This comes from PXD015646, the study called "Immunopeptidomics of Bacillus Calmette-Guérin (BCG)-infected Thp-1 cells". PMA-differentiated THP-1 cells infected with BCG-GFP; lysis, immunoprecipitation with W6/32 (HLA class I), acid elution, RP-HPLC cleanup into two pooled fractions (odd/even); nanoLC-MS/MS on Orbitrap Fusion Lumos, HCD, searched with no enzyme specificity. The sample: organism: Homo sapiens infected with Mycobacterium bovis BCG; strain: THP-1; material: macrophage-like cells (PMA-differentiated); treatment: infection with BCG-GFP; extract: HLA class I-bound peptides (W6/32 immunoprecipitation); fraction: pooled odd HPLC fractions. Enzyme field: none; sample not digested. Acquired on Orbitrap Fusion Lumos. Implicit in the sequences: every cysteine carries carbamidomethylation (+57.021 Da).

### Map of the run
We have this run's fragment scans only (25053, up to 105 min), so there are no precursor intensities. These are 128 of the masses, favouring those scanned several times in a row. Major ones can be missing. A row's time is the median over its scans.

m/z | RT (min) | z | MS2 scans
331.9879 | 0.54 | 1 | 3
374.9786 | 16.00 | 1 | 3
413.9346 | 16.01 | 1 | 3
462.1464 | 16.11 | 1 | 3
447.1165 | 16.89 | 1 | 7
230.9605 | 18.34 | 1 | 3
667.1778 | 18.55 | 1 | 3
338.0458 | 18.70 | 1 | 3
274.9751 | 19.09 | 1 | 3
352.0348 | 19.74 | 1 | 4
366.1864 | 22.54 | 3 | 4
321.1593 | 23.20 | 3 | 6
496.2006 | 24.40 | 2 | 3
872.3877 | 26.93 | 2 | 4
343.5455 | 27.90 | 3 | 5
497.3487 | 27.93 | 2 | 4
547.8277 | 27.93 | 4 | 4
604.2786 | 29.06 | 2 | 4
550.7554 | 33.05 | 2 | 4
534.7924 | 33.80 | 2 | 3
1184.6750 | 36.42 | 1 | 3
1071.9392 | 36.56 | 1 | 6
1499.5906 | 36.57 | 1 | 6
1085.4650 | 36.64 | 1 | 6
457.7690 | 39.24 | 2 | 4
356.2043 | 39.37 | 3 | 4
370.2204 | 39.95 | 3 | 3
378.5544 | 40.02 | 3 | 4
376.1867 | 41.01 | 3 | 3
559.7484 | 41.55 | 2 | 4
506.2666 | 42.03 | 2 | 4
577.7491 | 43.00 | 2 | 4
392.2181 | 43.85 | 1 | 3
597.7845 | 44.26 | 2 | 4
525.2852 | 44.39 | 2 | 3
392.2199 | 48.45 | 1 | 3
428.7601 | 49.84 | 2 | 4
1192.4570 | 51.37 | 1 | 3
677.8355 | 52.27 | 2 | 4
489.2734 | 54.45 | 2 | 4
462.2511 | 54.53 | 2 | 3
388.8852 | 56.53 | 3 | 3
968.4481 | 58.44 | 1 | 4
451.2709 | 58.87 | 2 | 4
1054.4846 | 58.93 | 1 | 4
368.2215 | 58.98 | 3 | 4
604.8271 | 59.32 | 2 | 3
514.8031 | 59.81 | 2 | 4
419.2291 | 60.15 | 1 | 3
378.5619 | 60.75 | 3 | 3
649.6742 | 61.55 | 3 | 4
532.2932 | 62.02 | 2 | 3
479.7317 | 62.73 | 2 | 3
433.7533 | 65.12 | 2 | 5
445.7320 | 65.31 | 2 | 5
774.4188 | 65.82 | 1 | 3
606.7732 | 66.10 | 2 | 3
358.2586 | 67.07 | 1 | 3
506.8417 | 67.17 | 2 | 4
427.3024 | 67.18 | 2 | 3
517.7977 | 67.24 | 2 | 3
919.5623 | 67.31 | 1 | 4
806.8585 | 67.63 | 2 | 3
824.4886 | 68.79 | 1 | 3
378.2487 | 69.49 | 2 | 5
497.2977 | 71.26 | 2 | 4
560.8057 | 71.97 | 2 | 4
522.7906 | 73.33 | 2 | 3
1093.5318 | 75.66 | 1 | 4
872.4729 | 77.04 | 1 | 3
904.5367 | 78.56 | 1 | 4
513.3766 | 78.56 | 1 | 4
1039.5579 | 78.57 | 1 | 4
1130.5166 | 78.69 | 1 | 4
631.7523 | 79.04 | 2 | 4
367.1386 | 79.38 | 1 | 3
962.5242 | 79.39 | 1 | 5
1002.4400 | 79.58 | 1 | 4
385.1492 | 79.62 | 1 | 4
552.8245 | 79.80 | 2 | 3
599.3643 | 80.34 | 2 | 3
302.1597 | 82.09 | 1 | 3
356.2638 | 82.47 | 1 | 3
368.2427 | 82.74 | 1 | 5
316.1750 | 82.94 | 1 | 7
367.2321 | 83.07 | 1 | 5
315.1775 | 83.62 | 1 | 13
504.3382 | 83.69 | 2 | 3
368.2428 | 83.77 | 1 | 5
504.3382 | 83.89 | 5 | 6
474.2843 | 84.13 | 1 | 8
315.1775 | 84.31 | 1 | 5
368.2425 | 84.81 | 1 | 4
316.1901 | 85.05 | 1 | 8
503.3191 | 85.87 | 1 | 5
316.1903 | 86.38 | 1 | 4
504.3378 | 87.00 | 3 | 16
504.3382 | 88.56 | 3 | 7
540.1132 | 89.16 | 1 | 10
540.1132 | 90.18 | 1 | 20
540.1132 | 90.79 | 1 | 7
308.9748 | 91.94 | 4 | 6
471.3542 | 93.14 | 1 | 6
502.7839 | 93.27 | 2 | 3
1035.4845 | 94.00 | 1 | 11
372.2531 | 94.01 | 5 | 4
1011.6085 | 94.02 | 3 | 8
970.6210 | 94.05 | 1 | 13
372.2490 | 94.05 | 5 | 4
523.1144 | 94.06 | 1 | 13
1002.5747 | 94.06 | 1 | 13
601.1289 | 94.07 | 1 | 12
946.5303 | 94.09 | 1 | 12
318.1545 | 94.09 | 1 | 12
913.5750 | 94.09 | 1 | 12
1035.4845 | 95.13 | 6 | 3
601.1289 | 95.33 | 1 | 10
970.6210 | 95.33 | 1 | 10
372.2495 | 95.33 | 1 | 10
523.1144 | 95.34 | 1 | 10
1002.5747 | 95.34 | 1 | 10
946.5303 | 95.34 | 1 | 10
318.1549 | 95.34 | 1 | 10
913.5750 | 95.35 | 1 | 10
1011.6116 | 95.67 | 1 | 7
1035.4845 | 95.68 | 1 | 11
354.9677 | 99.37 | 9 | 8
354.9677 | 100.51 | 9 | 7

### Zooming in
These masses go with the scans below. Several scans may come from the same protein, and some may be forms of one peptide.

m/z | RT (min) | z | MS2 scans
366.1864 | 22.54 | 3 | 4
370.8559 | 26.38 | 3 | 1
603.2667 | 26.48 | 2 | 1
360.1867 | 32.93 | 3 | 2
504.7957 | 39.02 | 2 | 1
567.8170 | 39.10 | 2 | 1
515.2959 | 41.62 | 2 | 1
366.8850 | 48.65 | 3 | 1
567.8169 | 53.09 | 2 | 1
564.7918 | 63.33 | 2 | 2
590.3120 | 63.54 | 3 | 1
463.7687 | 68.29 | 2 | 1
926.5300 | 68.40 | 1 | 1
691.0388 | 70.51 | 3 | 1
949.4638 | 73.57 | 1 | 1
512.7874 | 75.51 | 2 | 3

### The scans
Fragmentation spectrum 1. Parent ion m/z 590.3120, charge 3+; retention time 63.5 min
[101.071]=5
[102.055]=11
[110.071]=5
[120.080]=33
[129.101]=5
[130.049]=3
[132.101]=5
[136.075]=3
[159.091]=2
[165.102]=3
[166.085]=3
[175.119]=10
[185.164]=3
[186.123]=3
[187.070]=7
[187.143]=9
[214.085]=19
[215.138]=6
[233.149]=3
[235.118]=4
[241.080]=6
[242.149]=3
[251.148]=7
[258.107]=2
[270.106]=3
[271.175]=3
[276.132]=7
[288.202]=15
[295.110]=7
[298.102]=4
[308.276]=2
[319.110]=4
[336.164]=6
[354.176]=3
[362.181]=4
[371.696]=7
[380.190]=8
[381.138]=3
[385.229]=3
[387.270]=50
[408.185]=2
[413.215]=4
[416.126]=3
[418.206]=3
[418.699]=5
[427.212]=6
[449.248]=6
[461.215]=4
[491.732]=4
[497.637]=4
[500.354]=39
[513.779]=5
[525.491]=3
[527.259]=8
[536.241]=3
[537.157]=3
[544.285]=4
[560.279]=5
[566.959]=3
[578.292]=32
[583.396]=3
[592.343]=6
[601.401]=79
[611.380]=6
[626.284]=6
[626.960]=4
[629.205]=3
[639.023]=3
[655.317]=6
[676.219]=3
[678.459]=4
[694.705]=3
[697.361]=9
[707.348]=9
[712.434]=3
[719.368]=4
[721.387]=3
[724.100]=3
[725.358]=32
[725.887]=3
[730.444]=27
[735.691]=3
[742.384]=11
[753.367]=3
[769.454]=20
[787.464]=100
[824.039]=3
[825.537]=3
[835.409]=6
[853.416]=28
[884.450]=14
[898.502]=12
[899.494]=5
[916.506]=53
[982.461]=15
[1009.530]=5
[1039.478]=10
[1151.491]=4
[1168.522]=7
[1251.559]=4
Peak assignments: 175.119 (y1), 288.202 (y2), 387.270 (y3), 500.354 (y4), 601.401 (y5), 730.444 (y6), 787.464 (y7), 916.506 (y8), 336.164 (b3), 449.248 (b4), 578.292 (b5), 725.358 (b6), 853.416 (b7), 427.212 (b7++), 982.461 (b8), 491.732 (b8++), 1039.478 (b9), 1168.522 (b10), 271.175 (y2-NH3), 712.434 (y6-H2O), 769.454 (y7-H2O), 385.229 (y7-H2O++), 898.502 (y8-H2O), 513.779 (y9-H2O++), 560.279 (b5-H2O), 707.348 (b6-H2O), 354.176 (b6-H2O++), 835.409 (b7-H2O), 418.206 (b7-H2O++), 418.699 (b7-NH3++), 1151.491 (b10-NH3), 1251.559 (b11-H2O), 626.284 (b11-H2O++), 697.361 (a6), 187.070 (internal-EG), 187.143 (internal-TI-CO), 215.138 (internal-TI), 235.118 (internal-PH), 251.148 (internal-HL), 258.107 (internal-QE), 276.132 (internal-FQ), 362.181 (internal-HLE-H2O), 380.190 (internal-HLE), 527.259 (internal-HLEF), 101.071 (immonium Q), 102.055 (immonium E), 110.071 (immonium H), 120.080 (immonium F)
Best hit: TPHLEFQEGETIVLR, near certain, 99%
Protein: Low affinity immunoglobulin gamma Fc region receptor II-b (FCGR2B, P31994, Homo sapiens) (or a close relative)

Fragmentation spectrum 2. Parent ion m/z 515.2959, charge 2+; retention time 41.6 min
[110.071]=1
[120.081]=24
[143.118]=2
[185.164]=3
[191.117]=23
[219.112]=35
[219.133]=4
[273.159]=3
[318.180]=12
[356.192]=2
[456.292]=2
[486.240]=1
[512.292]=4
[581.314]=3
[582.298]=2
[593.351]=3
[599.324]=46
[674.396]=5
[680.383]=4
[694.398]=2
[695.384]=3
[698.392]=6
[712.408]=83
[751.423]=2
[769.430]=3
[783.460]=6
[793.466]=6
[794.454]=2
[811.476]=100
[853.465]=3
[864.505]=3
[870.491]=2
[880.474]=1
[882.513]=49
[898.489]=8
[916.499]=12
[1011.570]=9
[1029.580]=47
Peak assignments: 219.133 (y2), 356.192 (y3), 512.292 (y4), 599.324 (y5), 712.408 (y6), 811.476 (y7), 882.513 (y8), 219.112 (b2), 318.180 (b3), 674.396 (b6), 898.489 (b8), 581.314 (y5-H2O), 582.298 (y5-NH3), 694.398 (y6-H2O), 695.384 (y6-NH3), 793.466 (y7-H2O), 794.454 (y7-NH3), 864.505 (y8-H2O), 880.474 (b8-H2O), 191.117 (a2), 870.491 (a8), 1029.580 (precursor), 456.292 (internal-VISR), 110.071 (immonium H), 120.081 (immonium F)
Best hit: FAVISRHSL, near certain, 99%
Protein: Multidrug resistance-associated protein 1 (ABCC1, P33527, Homo sapiens)

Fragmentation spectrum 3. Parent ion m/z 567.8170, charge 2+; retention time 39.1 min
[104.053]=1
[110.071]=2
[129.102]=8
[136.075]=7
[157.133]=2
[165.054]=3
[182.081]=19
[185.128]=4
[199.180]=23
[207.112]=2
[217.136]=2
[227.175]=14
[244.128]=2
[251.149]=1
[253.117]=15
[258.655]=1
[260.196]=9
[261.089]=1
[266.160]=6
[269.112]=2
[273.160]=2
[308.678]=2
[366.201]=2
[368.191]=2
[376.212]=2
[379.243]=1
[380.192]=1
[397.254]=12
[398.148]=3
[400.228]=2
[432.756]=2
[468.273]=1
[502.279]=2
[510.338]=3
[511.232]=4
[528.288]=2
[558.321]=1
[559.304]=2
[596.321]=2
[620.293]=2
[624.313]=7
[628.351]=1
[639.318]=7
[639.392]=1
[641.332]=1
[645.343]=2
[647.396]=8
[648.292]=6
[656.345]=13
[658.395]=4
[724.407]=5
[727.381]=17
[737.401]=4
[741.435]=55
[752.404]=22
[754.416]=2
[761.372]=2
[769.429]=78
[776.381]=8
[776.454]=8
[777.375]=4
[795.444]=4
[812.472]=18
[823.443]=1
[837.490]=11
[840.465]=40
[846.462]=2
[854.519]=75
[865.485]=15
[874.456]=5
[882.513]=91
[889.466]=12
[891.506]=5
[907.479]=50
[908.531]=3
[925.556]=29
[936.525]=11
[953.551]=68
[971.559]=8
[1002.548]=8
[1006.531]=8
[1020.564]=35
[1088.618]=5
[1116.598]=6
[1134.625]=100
Peak assignments: 182.081 (y1), 253.117 (y2), 366.201 (y3), 891.506 (y7), 1006.531 (y8), 244.128 (b2), 400.228 (b3), 528.288 (b4), 656.345 (b5), 769.429 (b6), 882.513 (b7), 953.551 (b8), 639.318 (b5-NH3), 752.404 (b6-NH3), 376.212 (b6-H2O++), 865.485 (b7-NH3), 432.756 (b7-H2O++), 936.525 (b8-NH3), 468.273 (b8-H2O++), 628.351 (a5), 741.435 (a6), 854.519 (a7), 925.556 (a8), 559.304 (precursor-NH3++), 1134.625 (precursor), 136.075 (immonium Y)
Best hit: KDRQQLLAY, near certain, 99%
Protein: Spermatogenesis-defective protein 39 homolog (VIPAS39, Q9H9C1, Homo sapiens)
Probable second peptide in the scan: ILMEHIHKL (2+), giving 227.175 (b2), 260.196 (y2), 397.254 (y3), 510.338 (y4), 624.313 (b5), 647.396 (y5), 737.401 (b6), 874.456 (b7), 907.479 (y7), 1002.548 (b8), 1020.564 (y8)

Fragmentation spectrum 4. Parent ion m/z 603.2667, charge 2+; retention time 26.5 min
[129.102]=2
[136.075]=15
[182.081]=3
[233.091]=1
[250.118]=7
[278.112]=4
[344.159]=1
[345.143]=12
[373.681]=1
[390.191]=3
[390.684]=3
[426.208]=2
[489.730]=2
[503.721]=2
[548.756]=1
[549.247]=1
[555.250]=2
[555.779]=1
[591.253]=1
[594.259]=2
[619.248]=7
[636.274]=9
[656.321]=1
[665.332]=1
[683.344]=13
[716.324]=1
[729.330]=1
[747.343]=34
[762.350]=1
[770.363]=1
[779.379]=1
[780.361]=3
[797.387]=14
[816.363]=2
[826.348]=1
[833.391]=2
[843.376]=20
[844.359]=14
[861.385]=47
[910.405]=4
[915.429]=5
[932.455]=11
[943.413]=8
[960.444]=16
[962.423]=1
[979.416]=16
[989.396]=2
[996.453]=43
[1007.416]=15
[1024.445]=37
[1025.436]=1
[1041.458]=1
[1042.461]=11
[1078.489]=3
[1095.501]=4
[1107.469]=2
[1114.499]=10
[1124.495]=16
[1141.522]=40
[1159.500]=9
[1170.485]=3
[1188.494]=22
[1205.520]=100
Peak assignments: 182.081 (y1), 345.143 (y2), 716.324 (y5), 619.248 (b5), 747.343 (b6), 861.385 (b7), 1024.445 (b8), 1041.458 (y8-NH3), 426.208 (b4-CH4SO), 555.250 (b5-CH4SO), 683.344 (b6-CH4SO), 729.330 (b6-H2O), 797.387 (b7-CH4SO), 843.376 (b7-H2O), 844.359 (b7-NH3), 960.444 (b8-CH4SO), 1007.416 (b8-NH3), 503.721 (b8-H2O++), 591.253 (a5), 833.391 (a7), 996.453 (a8), 594.259 (precursor-H2O++), 1205.520 (precursor), 136.075 (immonium Y)
Best hit: M(ox)ARDEKNYY, near certain, 99%
Protein: Nucleolar protein 16 (NOP16, Q9Y3C1, Homo sapiens)

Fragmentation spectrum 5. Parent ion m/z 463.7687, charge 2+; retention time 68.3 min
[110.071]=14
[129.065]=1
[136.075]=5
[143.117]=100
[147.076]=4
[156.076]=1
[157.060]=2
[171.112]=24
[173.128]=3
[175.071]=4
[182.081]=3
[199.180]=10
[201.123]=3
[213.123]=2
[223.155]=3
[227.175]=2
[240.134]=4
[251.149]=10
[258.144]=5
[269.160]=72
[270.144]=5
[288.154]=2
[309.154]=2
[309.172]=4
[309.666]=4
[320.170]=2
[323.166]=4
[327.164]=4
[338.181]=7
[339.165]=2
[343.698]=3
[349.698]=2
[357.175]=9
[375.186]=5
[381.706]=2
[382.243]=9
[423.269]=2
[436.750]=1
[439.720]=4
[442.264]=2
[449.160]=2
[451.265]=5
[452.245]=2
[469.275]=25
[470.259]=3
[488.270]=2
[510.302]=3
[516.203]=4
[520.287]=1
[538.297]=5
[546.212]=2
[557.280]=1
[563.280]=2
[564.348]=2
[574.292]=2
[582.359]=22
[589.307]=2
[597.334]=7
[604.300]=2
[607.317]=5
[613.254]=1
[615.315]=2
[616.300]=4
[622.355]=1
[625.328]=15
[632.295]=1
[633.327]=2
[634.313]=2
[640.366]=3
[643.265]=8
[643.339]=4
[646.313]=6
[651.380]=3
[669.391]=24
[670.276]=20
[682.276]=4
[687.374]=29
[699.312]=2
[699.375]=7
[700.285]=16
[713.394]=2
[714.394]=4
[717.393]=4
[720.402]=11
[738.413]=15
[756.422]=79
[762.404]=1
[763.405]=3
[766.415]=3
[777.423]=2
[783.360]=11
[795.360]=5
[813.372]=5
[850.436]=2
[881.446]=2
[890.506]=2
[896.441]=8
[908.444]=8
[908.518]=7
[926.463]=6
Peak assignments: 269.160 (y2), 382.243 (y3), 469.275 (y4), 582.359 (y5), 669.391 (y6), 756.422 (y7), 171.112 (b2), 258.144 (b3), 251.149 (y2-H2O), 451.265 (y4-H2O), 564.348 (y5-H2O), 651.380 (y6-H2O), 738.413 (y7-H2O), 240.134 (b3-H2O), 327.164 (b4-H2O), 640.366 (b7-H2O), 777.423 (b8-H2O), 143.117 (a2), 147.076 (internal-SS-CO), 157.060 (internal-SS-H2O), 173.128 (internal-LS-CO), 175.071 (internal-SS), 201.123 (internal-LS), 270.144 (internal-LSS-H2O), 288.154 (internal-LSS), 320.170 (internal-SIH-H2O), 338.181 (internal-SIH), 375.186 (internal-SSLS), 110.071 (immonium H)
Best hit: GLSSLSIHL, likely, 70%; VASSILSHI, long shot, 30%
Different peptides fit this precursor.
Protein: Calcium/calmodulin-dependent protein kinase kinase 2 (CAMKK2, Q96RR4, Homo sapiens), if the peptide is right

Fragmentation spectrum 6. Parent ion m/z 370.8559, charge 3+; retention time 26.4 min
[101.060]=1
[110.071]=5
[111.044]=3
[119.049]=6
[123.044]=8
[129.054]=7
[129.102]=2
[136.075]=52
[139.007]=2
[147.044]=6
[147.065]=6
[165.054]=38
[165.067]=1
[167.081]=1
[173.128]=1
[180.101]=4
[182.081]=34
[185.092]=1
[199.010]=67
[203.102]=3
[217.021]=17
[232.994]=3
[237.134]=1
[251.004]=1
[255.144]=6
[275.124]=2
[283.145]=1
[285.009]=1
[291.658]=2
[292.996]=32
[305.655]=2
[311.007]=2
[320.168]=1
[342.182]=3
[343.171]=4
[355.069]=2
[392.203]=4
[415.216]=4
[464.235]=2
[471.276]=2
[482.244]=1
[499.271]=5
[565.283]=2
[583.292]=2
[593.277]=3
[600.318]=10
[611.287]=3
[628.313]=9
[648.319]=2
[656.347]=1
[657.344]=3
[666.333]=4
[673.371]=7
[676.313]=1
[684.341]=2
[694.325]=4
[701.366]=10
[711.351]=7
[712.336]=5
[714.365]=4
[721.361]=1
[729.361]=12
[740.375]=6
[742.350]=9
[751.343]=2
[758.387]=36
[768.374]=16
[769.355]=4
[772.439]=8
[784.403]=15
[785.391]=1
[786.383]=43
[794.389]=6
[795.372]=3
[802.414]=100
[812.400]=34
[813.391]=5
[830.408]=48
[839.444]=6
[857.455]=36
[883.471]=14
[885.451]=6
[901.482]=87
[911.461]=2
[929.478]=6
Peak assignments: 182.081 (y1), 343.171 (b3), 499.271 (b4), 628.313 (b5), 729.361 (b6), 830.408 (b7), 929.478 (b8), 482.244 (b4-NH3), 611.287 (b5-NH3), 305.655 (b5-H2O++), 711.351 (b6-H2O), 712.336 (b6-NH3), 812.400 (b7-H2O), 911.461 (b8-H2O), 471.276 (a4), 600.318 (a5), 701.366 (a6), 802.414 (a7), 901.482 (a8), 136.075 (immonium Y)
Best hit: EGRRETTVY, near certain, 99%
Protein: Surfeit locus protein 2 (SURF2, Q15527, Homo sapiens)

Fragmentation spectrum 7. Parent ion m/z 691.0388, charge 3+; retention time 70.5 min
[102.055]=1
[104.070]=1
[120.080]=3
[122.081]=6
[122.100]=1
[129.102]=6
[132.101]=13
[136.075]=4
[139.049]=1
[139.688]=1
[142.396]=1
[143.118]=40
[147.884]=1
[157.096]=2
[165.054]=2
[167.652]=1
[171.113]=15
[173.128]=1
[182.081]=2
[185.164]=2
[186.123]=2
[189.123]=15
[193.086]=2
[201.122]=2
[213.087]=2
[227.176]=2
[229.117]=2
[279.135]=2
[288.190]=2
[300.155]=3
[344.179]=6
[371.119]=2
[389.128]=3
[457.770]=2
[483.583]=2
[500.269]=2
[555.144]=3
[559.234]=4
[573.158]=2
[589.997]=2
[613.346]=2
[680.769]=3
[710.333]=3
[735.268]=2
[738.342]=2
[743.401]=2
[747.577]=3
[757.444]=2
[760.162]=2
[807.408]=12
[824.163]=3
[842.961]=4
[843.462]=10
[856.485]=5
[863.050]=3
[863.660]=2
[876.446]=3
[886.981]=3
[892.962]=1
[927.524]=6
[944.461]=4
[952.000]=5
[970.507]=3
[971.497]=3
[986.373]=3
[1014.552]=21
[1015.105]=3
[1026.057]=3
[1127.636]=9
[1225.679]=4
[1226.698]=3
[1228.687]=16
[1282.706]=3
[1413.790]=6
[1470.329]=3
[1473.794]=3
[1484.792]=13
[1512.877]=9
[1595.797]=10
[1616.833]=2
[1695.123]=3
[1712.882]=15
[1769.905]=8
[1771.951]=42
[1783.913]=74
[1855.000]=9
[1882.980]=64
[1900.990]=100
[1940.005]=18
Peak assignments: 132.101 (y1), 189.123 (y2), 288.190 (y3), 500.269 (y5), 743.401 (y7), 856.485 (y8), 927.524 (y9), 1014.552 (y10), 1127.636 (y11), 1228.687 (y12), 1413.790 (y14), 1512.877 (y15), 842.961 (y17++), 1771.951 (y18), 1900.990 (y19), 171.113 (b2), 300.155 (b3), 559.234 (b6), 944.461 (b10), 1484.792 (b15), 1783.913 (b18), 1882.980 (b19), 1940.005 (b20), 970.507 (b20++), 143.118 (a2), 129.102 (internal-VG-CO), 157.096 (internal-VG), 173.128 (internal-LS-CO), 186.123 (internal-GK), 201.122 (internal-LS), 213.087 (internal-PD), 229.117 (internal-VE), 389.128 (internal-ESGD), 102.055 (immonium E)
Best hit: AVESGDVGKTLSALRSPDVGL, near certain, 99%
Protein: Ras GTPase-activating-like protein IQGAP1 (IQGAP1, P46940, Homo sapiens)

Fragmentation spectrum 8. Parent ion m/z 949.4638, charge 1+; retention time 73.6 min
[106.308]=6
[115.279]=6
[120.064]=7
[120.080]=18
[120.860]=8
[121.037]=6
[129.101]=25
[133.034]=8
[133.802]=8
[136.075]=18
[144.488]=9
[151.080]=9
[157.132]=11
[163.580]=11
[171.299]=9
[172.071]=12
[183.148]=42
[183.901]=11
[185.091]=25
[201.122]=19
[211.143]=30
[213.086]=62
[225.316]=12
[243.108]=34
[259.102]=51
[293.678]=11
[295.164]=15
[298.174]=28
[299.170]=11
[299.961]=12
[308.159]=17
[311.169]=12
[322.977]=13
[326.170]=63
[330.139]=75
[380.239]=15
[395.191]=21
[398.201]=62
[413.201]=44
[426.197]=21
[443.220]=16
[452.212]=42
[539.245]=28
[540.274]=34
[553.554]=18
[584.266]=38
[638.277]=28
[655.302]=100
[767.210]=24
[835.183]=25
Peak assignments: 295.164 (y2), 213.086 (b2), 326.170 (b3), 413.201 (b4), 584.266 (b6), 655.302 (b7), 395.191 (b4-H2O), 452.212 (b5-H2O), 638.277 (b7-NH3), 185.091 (a2), 298.174 (a3), 243.108 (internal-GNA), 259.102 (internal-SGN), 299.170 (internal-NAL), 330.139 (internal-SGNA), 540.274 (internal-PISGNA), 136.075 (immonium Y)
Best hit: DPISGNALY, near certain, 99%
Protein: 5'-AMP-activated protein kinase subunit gamma-2 (PRKAG2, Q9UGJ0, Homo sapiens)

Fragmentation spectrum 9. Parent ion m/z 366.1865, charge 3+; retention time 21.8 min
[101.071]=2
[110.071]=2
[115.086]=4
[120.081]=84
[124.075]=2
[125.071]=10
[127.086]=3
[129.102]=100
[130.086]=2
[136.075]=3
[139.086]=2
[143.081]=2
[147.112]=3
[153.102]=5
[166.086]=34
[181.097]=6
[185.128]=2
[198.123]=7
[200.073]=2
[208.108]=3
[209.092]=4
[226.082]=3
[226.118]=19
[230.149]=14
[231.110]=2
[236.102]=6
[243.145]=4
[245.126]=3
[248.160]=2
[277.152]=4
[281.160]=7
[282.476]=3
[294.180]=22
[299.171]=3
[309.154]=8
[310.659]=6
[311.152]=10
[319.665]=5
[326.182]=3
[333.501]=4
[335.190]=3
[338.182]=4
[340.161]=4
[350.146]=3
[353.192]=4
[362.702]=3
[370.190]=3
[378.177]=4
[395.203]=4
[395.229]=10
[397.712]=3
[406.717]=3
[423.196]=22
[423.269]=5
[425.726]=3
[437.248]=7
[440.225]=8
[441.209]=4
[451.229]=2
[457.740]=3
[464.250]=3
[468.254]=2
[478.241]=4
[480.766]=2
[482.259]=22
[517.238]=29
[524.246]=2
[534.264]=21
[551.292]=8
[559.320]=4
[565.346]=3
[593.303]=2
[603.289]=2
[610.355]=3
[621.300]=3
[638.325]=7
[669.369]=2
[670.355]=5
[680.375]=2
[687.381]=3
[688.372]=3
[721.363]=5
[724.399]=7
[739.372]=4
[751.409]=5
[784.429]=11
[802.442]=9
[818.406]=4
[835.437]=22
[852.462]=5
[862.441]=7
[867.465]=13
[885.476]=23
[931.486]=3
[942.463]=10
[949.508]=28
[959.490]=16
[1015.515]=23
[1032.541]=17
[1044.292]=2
Peak assignments: 166.086 (y1), 294.180 (y2), 395.229 (y3), 482.259 (y4), 610.355 (y5), 724.399 (y6), 362.702 (y6++), 852.462 (y7), 949.508 (y8), 277.152 (y2-NH3), 464.250 (y4-H2O), 835.437 (y7-NH3), 181.097 (b2-CH4SO), 309.154 (b3-CH4SO), 423.196 (b4-CH4SO), 551.292 (b5-CH4SO), 638.325 (b6-CH4SO), 739.372 (b7-CH4SO), 867.465 (b8-CH4SO), 340.161 (internal-PQN), 468.254 (internal-PQNK), 101.071 (immonium Q), 120.081 (immonium F)
Best hit: M(ox)PQNKSTKF, near certain, 99%
Protein: Ras GTPase-activating-like protein IQGAP1 (IQGAP1, P46940, Homo sapiens) (or a close relative)

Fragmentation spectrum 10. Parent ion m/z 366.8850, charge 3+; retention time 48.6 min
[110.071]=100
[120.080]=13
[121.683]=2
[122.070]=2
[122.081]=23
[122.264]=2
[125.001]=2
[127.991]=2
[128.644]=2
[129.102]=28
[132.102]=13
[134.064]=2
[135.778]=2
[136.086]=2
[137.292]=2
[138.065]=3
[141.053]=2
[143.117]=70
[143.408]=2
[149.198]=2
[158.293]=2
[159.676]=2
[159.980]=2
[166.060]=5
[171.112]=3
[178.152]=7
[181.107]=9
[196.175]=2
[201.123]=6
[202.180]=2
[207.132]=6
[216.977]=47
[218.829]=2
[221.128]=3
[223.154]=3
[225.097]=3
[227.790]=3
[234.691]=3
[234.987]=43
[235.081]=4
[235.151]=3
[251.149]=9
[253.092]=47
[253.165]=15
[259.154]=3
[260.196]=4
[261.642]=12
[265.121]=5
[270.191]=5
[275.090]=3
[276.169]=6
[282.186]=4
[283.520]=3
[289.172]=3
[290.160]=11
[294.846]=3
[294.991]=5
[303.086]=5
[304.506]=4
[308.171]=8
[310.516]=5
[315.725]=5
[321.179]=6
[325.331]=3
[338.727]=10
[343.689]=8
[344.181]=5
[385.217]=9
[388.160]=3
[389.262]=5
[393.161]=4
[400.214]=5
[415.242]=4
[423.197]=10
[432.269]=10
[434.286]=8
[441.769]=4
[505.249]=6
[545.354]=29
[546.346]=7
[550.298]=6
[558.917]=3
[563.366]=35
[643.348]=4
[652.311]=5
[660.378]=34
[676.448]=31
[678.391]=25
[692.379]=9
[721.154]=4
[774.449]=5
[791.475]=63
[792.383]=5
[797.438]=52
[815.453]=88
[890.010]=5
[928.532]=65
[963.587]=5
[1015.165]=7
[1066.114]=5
Peak assignments: 132.102 (y1), 260.196 (y2), 563.366 (y4), 282.186 (y4++), 676.448 (y5), 338.727 (y5++), 791.475 (y6), 928.532 (y7), 171.112 (b2), 308.171 (b3), 423.197 (b4), 692.379 (b6), 545.354 (y4-H2O), 774.449 (y6-NH3), 290.160 (b3-H2O), 143.117 (a2), 385.217 (internal-DLR), 432.269 (internal-RFK), 110.071 (immonium H), 120.080 (immonium F)
Best hit: GLHDLRFKI, near certain, 99%
Protein: Multidrug resistance-associated protein 1 (ABCC1, P33527, Homo sapiens)

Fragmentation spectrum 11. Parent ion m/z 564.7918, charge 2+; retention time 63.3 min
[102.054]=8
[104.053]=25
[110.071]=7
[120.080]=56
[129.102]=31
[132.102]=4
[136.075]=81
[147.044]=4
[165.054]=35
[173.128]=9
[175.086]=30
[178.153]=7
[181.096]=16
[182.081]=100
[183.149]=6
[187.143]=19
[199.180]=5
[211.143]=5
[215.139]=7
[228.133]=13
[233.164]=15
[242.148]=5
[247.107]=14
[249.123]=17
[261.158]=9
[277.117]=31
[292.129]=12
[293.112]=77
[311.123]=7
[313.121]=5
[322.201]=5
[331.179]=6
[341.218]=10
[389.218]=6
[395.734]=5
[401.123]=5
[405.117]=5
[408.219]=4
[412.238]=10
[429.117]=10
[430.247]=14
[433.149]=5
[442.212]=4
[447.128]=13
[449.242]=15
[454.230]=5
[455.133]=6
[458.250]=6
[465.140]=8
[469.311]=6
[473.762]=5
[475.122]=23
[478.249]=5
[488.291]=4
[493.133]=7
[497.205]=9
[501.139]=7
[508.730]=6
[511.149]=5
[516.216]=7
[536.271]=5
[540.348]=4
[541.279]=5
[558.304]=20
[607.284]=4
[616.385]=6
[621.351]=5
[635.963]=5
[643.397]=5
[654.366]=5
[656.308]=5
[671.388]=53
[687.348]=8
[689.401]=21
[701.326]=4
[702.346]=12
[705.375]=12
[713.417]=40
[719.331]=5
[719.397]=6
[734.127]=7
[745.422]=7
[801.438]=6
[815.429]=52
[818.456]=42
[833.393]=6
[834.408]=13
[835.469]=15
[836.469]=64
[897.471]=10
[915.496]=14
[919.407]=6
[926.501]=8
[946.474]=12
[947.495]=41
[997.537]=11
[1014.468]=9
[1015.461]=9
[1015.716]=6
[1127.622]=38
Peak assignments: 182.081 (y1), 311.123 (y2), 926.501 (y7), 997.537 (y8), 331.179 (b3), 430.247 (b4), 558.304 (b5), 671.388 (b6), 818.456 (b7), 947.495 (b8), 293.112 (y2-H2O), 412.238 (b4-H2O), 541.279 (b5-NH3), 654.366 (b6-NH3), 801.438 (b7-NH3), 643.397 (a6), 341.218 (internal-VQI), 389.218 (internal-QIF), 469.311 (internal-KVQI), 102.054 (immonium E), 104.053 (immonium M), 120.080 (immonium F), 136.075 (immonium Y)
Best hit: MAKVQIFEY, near certain, 99%
Protein: Nucleoporin SEH1 (SEH1L, Q96EE3, Homo sapiens)

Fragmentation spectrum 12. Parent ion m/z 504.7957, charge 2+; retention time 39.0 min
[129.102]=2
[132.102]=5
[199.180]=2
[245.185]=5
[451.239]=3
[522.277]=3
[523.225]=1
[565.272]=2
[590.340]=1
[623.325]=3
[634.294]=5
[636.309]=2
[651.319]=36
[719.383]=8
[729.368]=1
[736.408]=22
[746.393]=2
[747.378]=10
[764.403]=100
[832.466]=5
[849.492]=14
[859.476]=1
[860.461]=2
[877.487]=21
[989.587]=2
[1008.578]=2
Peak assignments: 132.102 (y1), 245.185 (y2), 451.239 (b4), 522.277 (b5), 651.319 (b6), 764.403 (b7), 877.487 (b8), 634.294 (b6-NH3), 746.393 (b7-H2O), 747.378 (b7-NH3), 859.476 (b8-H2O), 860.461 (b8-NH3), 623.325 (a6), 736.408 (a7), 849.492 (a8), 1008.578 (precursor)
Best hit: KANHAELIL, near certain, 98%
Protein: Squalene monooxygenase (SQLE, Q14534, Homo sapiens)

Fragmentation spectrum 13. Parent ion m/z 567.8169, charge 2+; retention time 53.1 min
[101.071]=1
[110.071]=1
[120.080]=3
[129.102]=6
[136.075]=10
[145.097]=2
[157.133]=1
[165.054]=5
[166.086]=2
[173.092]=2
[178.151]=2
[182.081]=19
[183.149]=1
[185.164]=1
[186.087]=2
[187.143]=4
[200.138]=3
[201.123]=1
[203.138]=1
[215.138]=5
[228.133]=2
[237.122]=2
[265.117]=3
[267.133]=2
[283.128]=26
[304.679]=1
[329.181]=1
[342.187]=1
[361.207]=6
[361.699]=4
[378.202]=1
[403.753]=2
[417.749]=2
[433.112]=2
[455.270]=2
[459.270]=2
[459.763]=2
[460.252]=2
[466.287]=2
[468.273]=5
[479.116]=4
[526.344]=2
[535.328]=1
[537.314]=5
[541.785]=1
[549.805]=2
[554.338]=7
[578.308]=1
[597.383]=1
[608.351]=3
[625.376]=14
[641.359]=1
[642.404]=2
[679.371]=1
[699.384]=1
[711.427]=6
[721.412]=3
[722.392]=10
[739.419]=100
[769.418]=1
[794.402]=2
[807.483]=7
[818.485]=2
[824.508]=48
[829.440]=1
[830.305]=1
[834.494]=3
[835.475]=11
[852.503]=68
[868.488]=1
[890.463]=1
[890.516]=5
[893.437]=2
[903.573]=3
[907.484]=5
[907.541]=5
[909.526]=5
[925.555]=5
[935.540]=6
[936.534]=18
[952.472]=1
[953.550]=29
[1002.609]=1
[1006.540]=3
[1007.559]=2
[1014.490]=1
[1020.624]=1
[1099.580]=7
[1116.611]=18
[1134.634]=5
Peak assignments: 182.081 (y1), 283.128 (y2), 186.087 (b2), 342.187 (b3), 455.270 (b4), 554.338 (b5), 625.376 (b6), 739.419 (b7), 852.503 (b8), 953.550 (b9), 265.117 (y2-H2O), 378.202 (y3-H2O), 537.314 (b5-NH3), 608.351 (b6-NH3), 304.679 (b6-NH3++), 721.412 (b7-H2O), 722.392 (b7-NH3), 361.207 (b7-H2O++), 361.699 (b7-NH3++), 834.494 (b8-H2O), 835.475 (b8-NH3), 417.749 (b8-H2O++), 935.540 (b9-H2O), 468.273 (b9-H2O++), 101.071 (a1), 526.344 (a5), 597.383 (a6), 711.427 (a7), 824.508 (a8), 925.555 (a9), 187.143 (internal-LT-CO), 200.138 (internal-NL-CO), 215.138 (internal-LT), 228.133 (internal-NL), 329.181 (internal-NLT), 136.075 (immonium Y)
Best hit: QGRLVANLTY, near certain, 99%
Protein: Integrin alpha-L (ITGAL, P20701, Homo sapiens)

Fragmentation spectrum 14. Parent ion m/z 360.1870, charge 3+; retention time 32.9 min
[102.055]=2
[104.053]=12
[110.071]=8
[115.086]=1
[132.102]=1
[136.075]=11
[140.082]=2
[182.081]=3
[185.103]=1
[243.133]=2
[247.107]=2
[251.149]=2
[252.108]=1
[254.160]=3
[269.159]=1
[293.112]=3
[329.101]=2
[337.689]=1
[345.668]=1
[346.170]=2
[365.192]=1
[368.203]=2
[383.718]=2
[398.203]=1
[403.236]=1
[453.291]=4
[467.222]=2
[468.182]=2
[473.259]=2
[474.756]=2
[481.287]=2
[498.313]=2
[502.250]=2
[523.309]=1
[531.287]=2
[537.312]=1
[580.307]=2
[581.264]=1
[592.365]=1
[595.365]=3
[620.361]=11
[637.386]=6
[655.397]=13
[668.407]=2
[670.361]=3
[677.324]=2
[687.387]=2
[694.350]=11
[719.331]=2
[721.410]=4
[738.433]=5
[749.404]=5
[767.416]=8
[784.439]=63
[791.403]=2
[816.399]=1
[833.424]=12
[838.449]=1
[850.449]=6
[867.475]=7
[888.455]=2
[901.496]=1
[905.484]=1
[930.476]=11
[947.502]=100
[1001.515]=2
Peak assignments: 182.081 (y1), 467.222 (y3), 580.307 (y4), 694.350 (y5), 850.449 (y6), 947.502 (y7), 293.112 (y2-H2O), 677.324 (y5-NH3), 833.424 (y6-NH3), 930.476 (y7-NH3), 254.160 (internal-PR), 368.203 (internal-PRN), 481.287 (internal-PRNL), 637.386 (internal-PRNLR), 102.055 (immonium E), 104.053 (immonium M), 136.075 (immonium Y)
Best hit: MPRNLREY, near certain, 99%
Protein: Squalene monooxygenase (SQLE, Q14534, Homo sapiens)

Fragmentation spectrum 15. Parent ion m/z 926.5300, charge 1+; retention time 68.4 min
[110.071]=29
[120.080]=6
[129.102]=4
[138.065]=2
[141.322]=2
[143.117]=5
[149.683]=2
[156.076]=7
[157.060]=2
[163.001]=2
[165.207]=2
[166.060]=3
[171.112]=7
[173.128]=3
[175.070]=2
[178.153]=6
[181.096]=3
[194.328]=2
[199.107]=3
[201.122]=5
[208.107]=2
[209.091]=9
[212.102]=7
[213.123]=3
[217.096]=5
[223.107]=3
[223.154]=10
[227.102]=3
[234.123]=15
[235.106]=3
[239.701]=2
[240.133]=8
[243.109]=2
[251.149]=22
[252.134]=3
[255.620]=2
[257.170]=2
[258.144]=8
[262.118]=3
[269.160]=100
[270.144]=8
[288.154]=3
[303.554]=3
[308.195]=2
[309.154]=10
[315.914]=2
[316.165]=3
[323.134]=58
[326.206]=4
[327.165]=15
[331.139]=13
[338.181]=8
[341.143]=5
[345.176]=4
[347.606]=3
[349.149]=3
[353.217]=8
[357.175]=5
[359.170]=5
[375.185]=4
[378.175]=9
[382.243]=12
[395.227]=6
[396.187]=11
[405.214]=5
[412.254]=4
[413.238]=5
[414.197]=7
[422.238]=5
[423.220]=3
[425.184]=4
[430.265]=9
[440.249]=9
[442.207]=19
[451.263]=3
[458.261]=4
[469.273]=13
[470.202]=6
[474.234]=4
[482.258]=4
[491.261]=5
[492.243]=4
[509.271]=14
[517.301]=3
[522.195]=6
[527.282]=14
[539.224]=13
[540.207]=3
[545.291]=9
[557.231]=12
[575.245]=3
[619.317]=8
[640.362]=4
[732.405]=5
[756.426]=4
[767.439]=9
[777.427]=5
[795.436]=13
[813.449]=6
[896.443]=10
Peak assignments: 269.160 (y2), 382.243 (y3), 469.273 (y4), 756.426 (y7), 171.112 (b2), 258.144 (b3), 345.176 (b4), 458.261 (b5), 545.291 (b6), 795.436 (b8), 251.149 (y2-H2O), 451.263 (y4-H2O), 327.165 (b4-H2O), 440.249 (b5-H2O), 527.282 (b6-H2O), 640.362 (b7-H2O), 777.427 (b8-H2O), 143.117 (a2), 430.265 (a5), 767.439 (a8), 270.144 (internal-LSS-H2O), 288.154 (internal-LSS), 338.181 (internal-SIH), 375.185 (internal-SSLS), 110.071 (immonium H)
Best hit: GLSSLSIHL, near certain, 99%
Protein: Calcium/calmodulin-dependent protein kinase kinase 2 (CAMKK2, Q96RR4, Homo sapiens)

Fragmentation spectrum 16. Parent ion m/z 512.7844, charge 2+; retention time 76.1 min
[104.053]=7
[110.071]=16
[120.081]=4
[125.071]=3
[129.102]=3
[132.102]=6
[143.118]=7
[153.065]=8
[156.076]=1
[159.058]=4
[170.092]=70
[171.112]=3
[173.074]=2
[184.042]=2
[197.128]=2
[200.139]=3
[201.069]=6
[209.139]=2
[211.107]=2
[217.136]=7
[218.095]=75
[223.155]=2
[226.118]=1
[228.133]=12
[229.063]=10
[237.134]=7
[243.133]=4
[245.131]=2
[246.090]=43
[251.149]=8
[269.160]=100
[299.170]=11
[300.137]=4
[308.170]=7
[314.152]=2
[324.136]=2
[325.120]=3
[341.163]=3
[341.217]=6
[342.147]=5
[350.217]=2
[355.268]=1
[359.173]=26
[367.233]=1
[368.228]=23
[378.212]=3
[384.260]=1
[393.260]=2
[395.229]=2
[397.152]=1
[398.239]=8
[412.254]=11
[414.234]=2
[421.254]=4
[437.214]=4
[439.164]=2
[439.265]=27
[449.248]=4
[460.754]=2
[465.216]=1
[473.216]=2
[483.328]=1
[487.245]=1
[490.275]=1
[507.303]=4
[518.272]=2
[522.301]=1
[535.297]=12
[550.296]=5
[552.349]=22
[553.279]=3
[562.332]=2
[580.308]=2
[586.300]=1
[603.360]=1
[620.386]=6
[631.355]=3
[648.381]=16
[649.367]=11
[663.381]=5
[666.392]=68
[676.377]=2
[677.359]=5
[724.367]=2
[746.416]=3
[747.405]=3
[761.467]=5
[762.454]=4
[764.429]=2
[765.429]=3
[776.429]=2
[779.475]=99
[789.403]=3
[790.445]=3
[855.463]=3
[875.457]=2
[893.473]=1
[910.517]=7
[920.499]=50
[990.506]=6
Peak assignments: 132.102 (y1), 269.160 (y2), 368.228 (y3), 439.265 (y4), 552.349 (y5), 666.392 (y6), 779.475 (y7), 910.517 (y8), 246.090 (b2), 359.173 (b3), 473.216 (b4), 586.300 (b5), 251.149 (y2-H2O), 350.217 (y3-H2O), 421.254 (y4-H2O), 649.367 (y6-NH3), 762.454 (y7-NH3), 229.063 (b2-NH3), 341.163 (b3-H2O), 342.147 (b3-NH3), 875.457 (b8-H2O), 218.095 (a2), 143.118 (internal-AV-CO), 171.112 (internal-AV), 200.139 (internal-LN-CO), 209.139 (internal-VH-CO), 217.136 (internal-ML-CO), 228.133 (internal-LN), 237.134 (internal-VH), 245.131 (internal-ML), 299.170 (internal-NLA), 308.170 (internal-AVH), 341.217 (internal-LNL), 398.239 (internal-NLAV), 412.254 (internal-LNLA), 104.053 (immonium M), 110.071 (immonium H)
Best hit: NMLNLAVHL, near certain, 99%
Protein: Integrator complex subunit 5 (INTS5, Q6P9B9, Homo sapiens)

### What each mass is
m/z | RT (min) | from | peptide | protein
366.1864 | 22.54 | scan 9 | M(ox)PQNKSTKF | IQGAP1 (or a close relative)
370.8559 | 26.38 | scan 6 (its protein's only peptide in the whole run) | EGRRETTVY | SURF2 (rests on one peptide)
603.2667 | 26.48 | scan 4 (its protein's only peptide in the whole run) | M(ox)ARDEKNYY | NOP16 (rests on one peptide)
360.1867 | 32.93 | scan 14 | MPRNLREY | SQLE
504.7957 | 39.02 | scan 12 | KANHAELIL | SQLE
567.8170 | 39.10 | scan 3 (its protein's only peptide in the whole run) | KDRQQLLAY | VIPAS39 (rests on one peptide)
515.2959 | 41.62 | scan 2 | FAVISRHSL | ABCC1
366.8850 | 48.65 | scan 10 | GLHDLRFKI | ABCC1
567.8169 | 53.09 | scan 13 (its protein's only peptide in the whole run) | QGRLVANLTY | ITGAL (rests on one peptide)
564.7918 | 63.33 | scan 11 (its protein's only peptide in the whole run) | MAKVQIFEY | SEH1L (rests on one peptide)
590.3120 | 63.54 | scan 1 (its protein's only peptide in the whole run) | TPHLEFQEGETIVLR | FCGR2B (or a close relative) (rests on one peptide)
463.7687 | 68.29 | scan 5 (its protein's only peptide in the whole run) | GLSSLSIHL (uncertain) | CAMKK2, if the peptide is right (rests on one peptide)
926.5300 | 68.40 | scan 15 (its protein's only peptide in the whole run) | GLSSLSIHL | CAMKK2 (rests on one peptide)
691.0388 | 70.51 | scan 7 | AVESGDVGKTLSALRSPDVGL | IQGAP1
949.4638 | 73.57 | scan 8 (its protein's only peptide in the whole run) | DPISGNALY | PRKAG2 (rests on one peptide)
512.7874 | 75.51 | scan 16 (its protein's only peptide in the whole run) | NMLNLAVHL | INTS5 (rests on one peptide)

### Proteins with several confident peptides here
- Scans 2 and 10: 2 peptides of Multidrug resistance-associated protein 1 (ABCC1, P33527, Homo sapiens). These scans cover residues 1217-1225 and 1362-1370 of its 1531 residues.
- Scans 7 and 9: 2 peptides of Ras GTPase-activating-like protein IQGAP1 (IQGAP1, P46940, Homo sapiens). These scans cover residues 633-653 and 993-1001 of its 1657 residues. 1 of the peptides could also come from a close relative.
- Scans 12 and 14: 2 peptides of Squalene monooxygenase (SQLE, Q14534, Homo sapiens). These scans cover residues 318-326 and 352-359 of its 574 residues.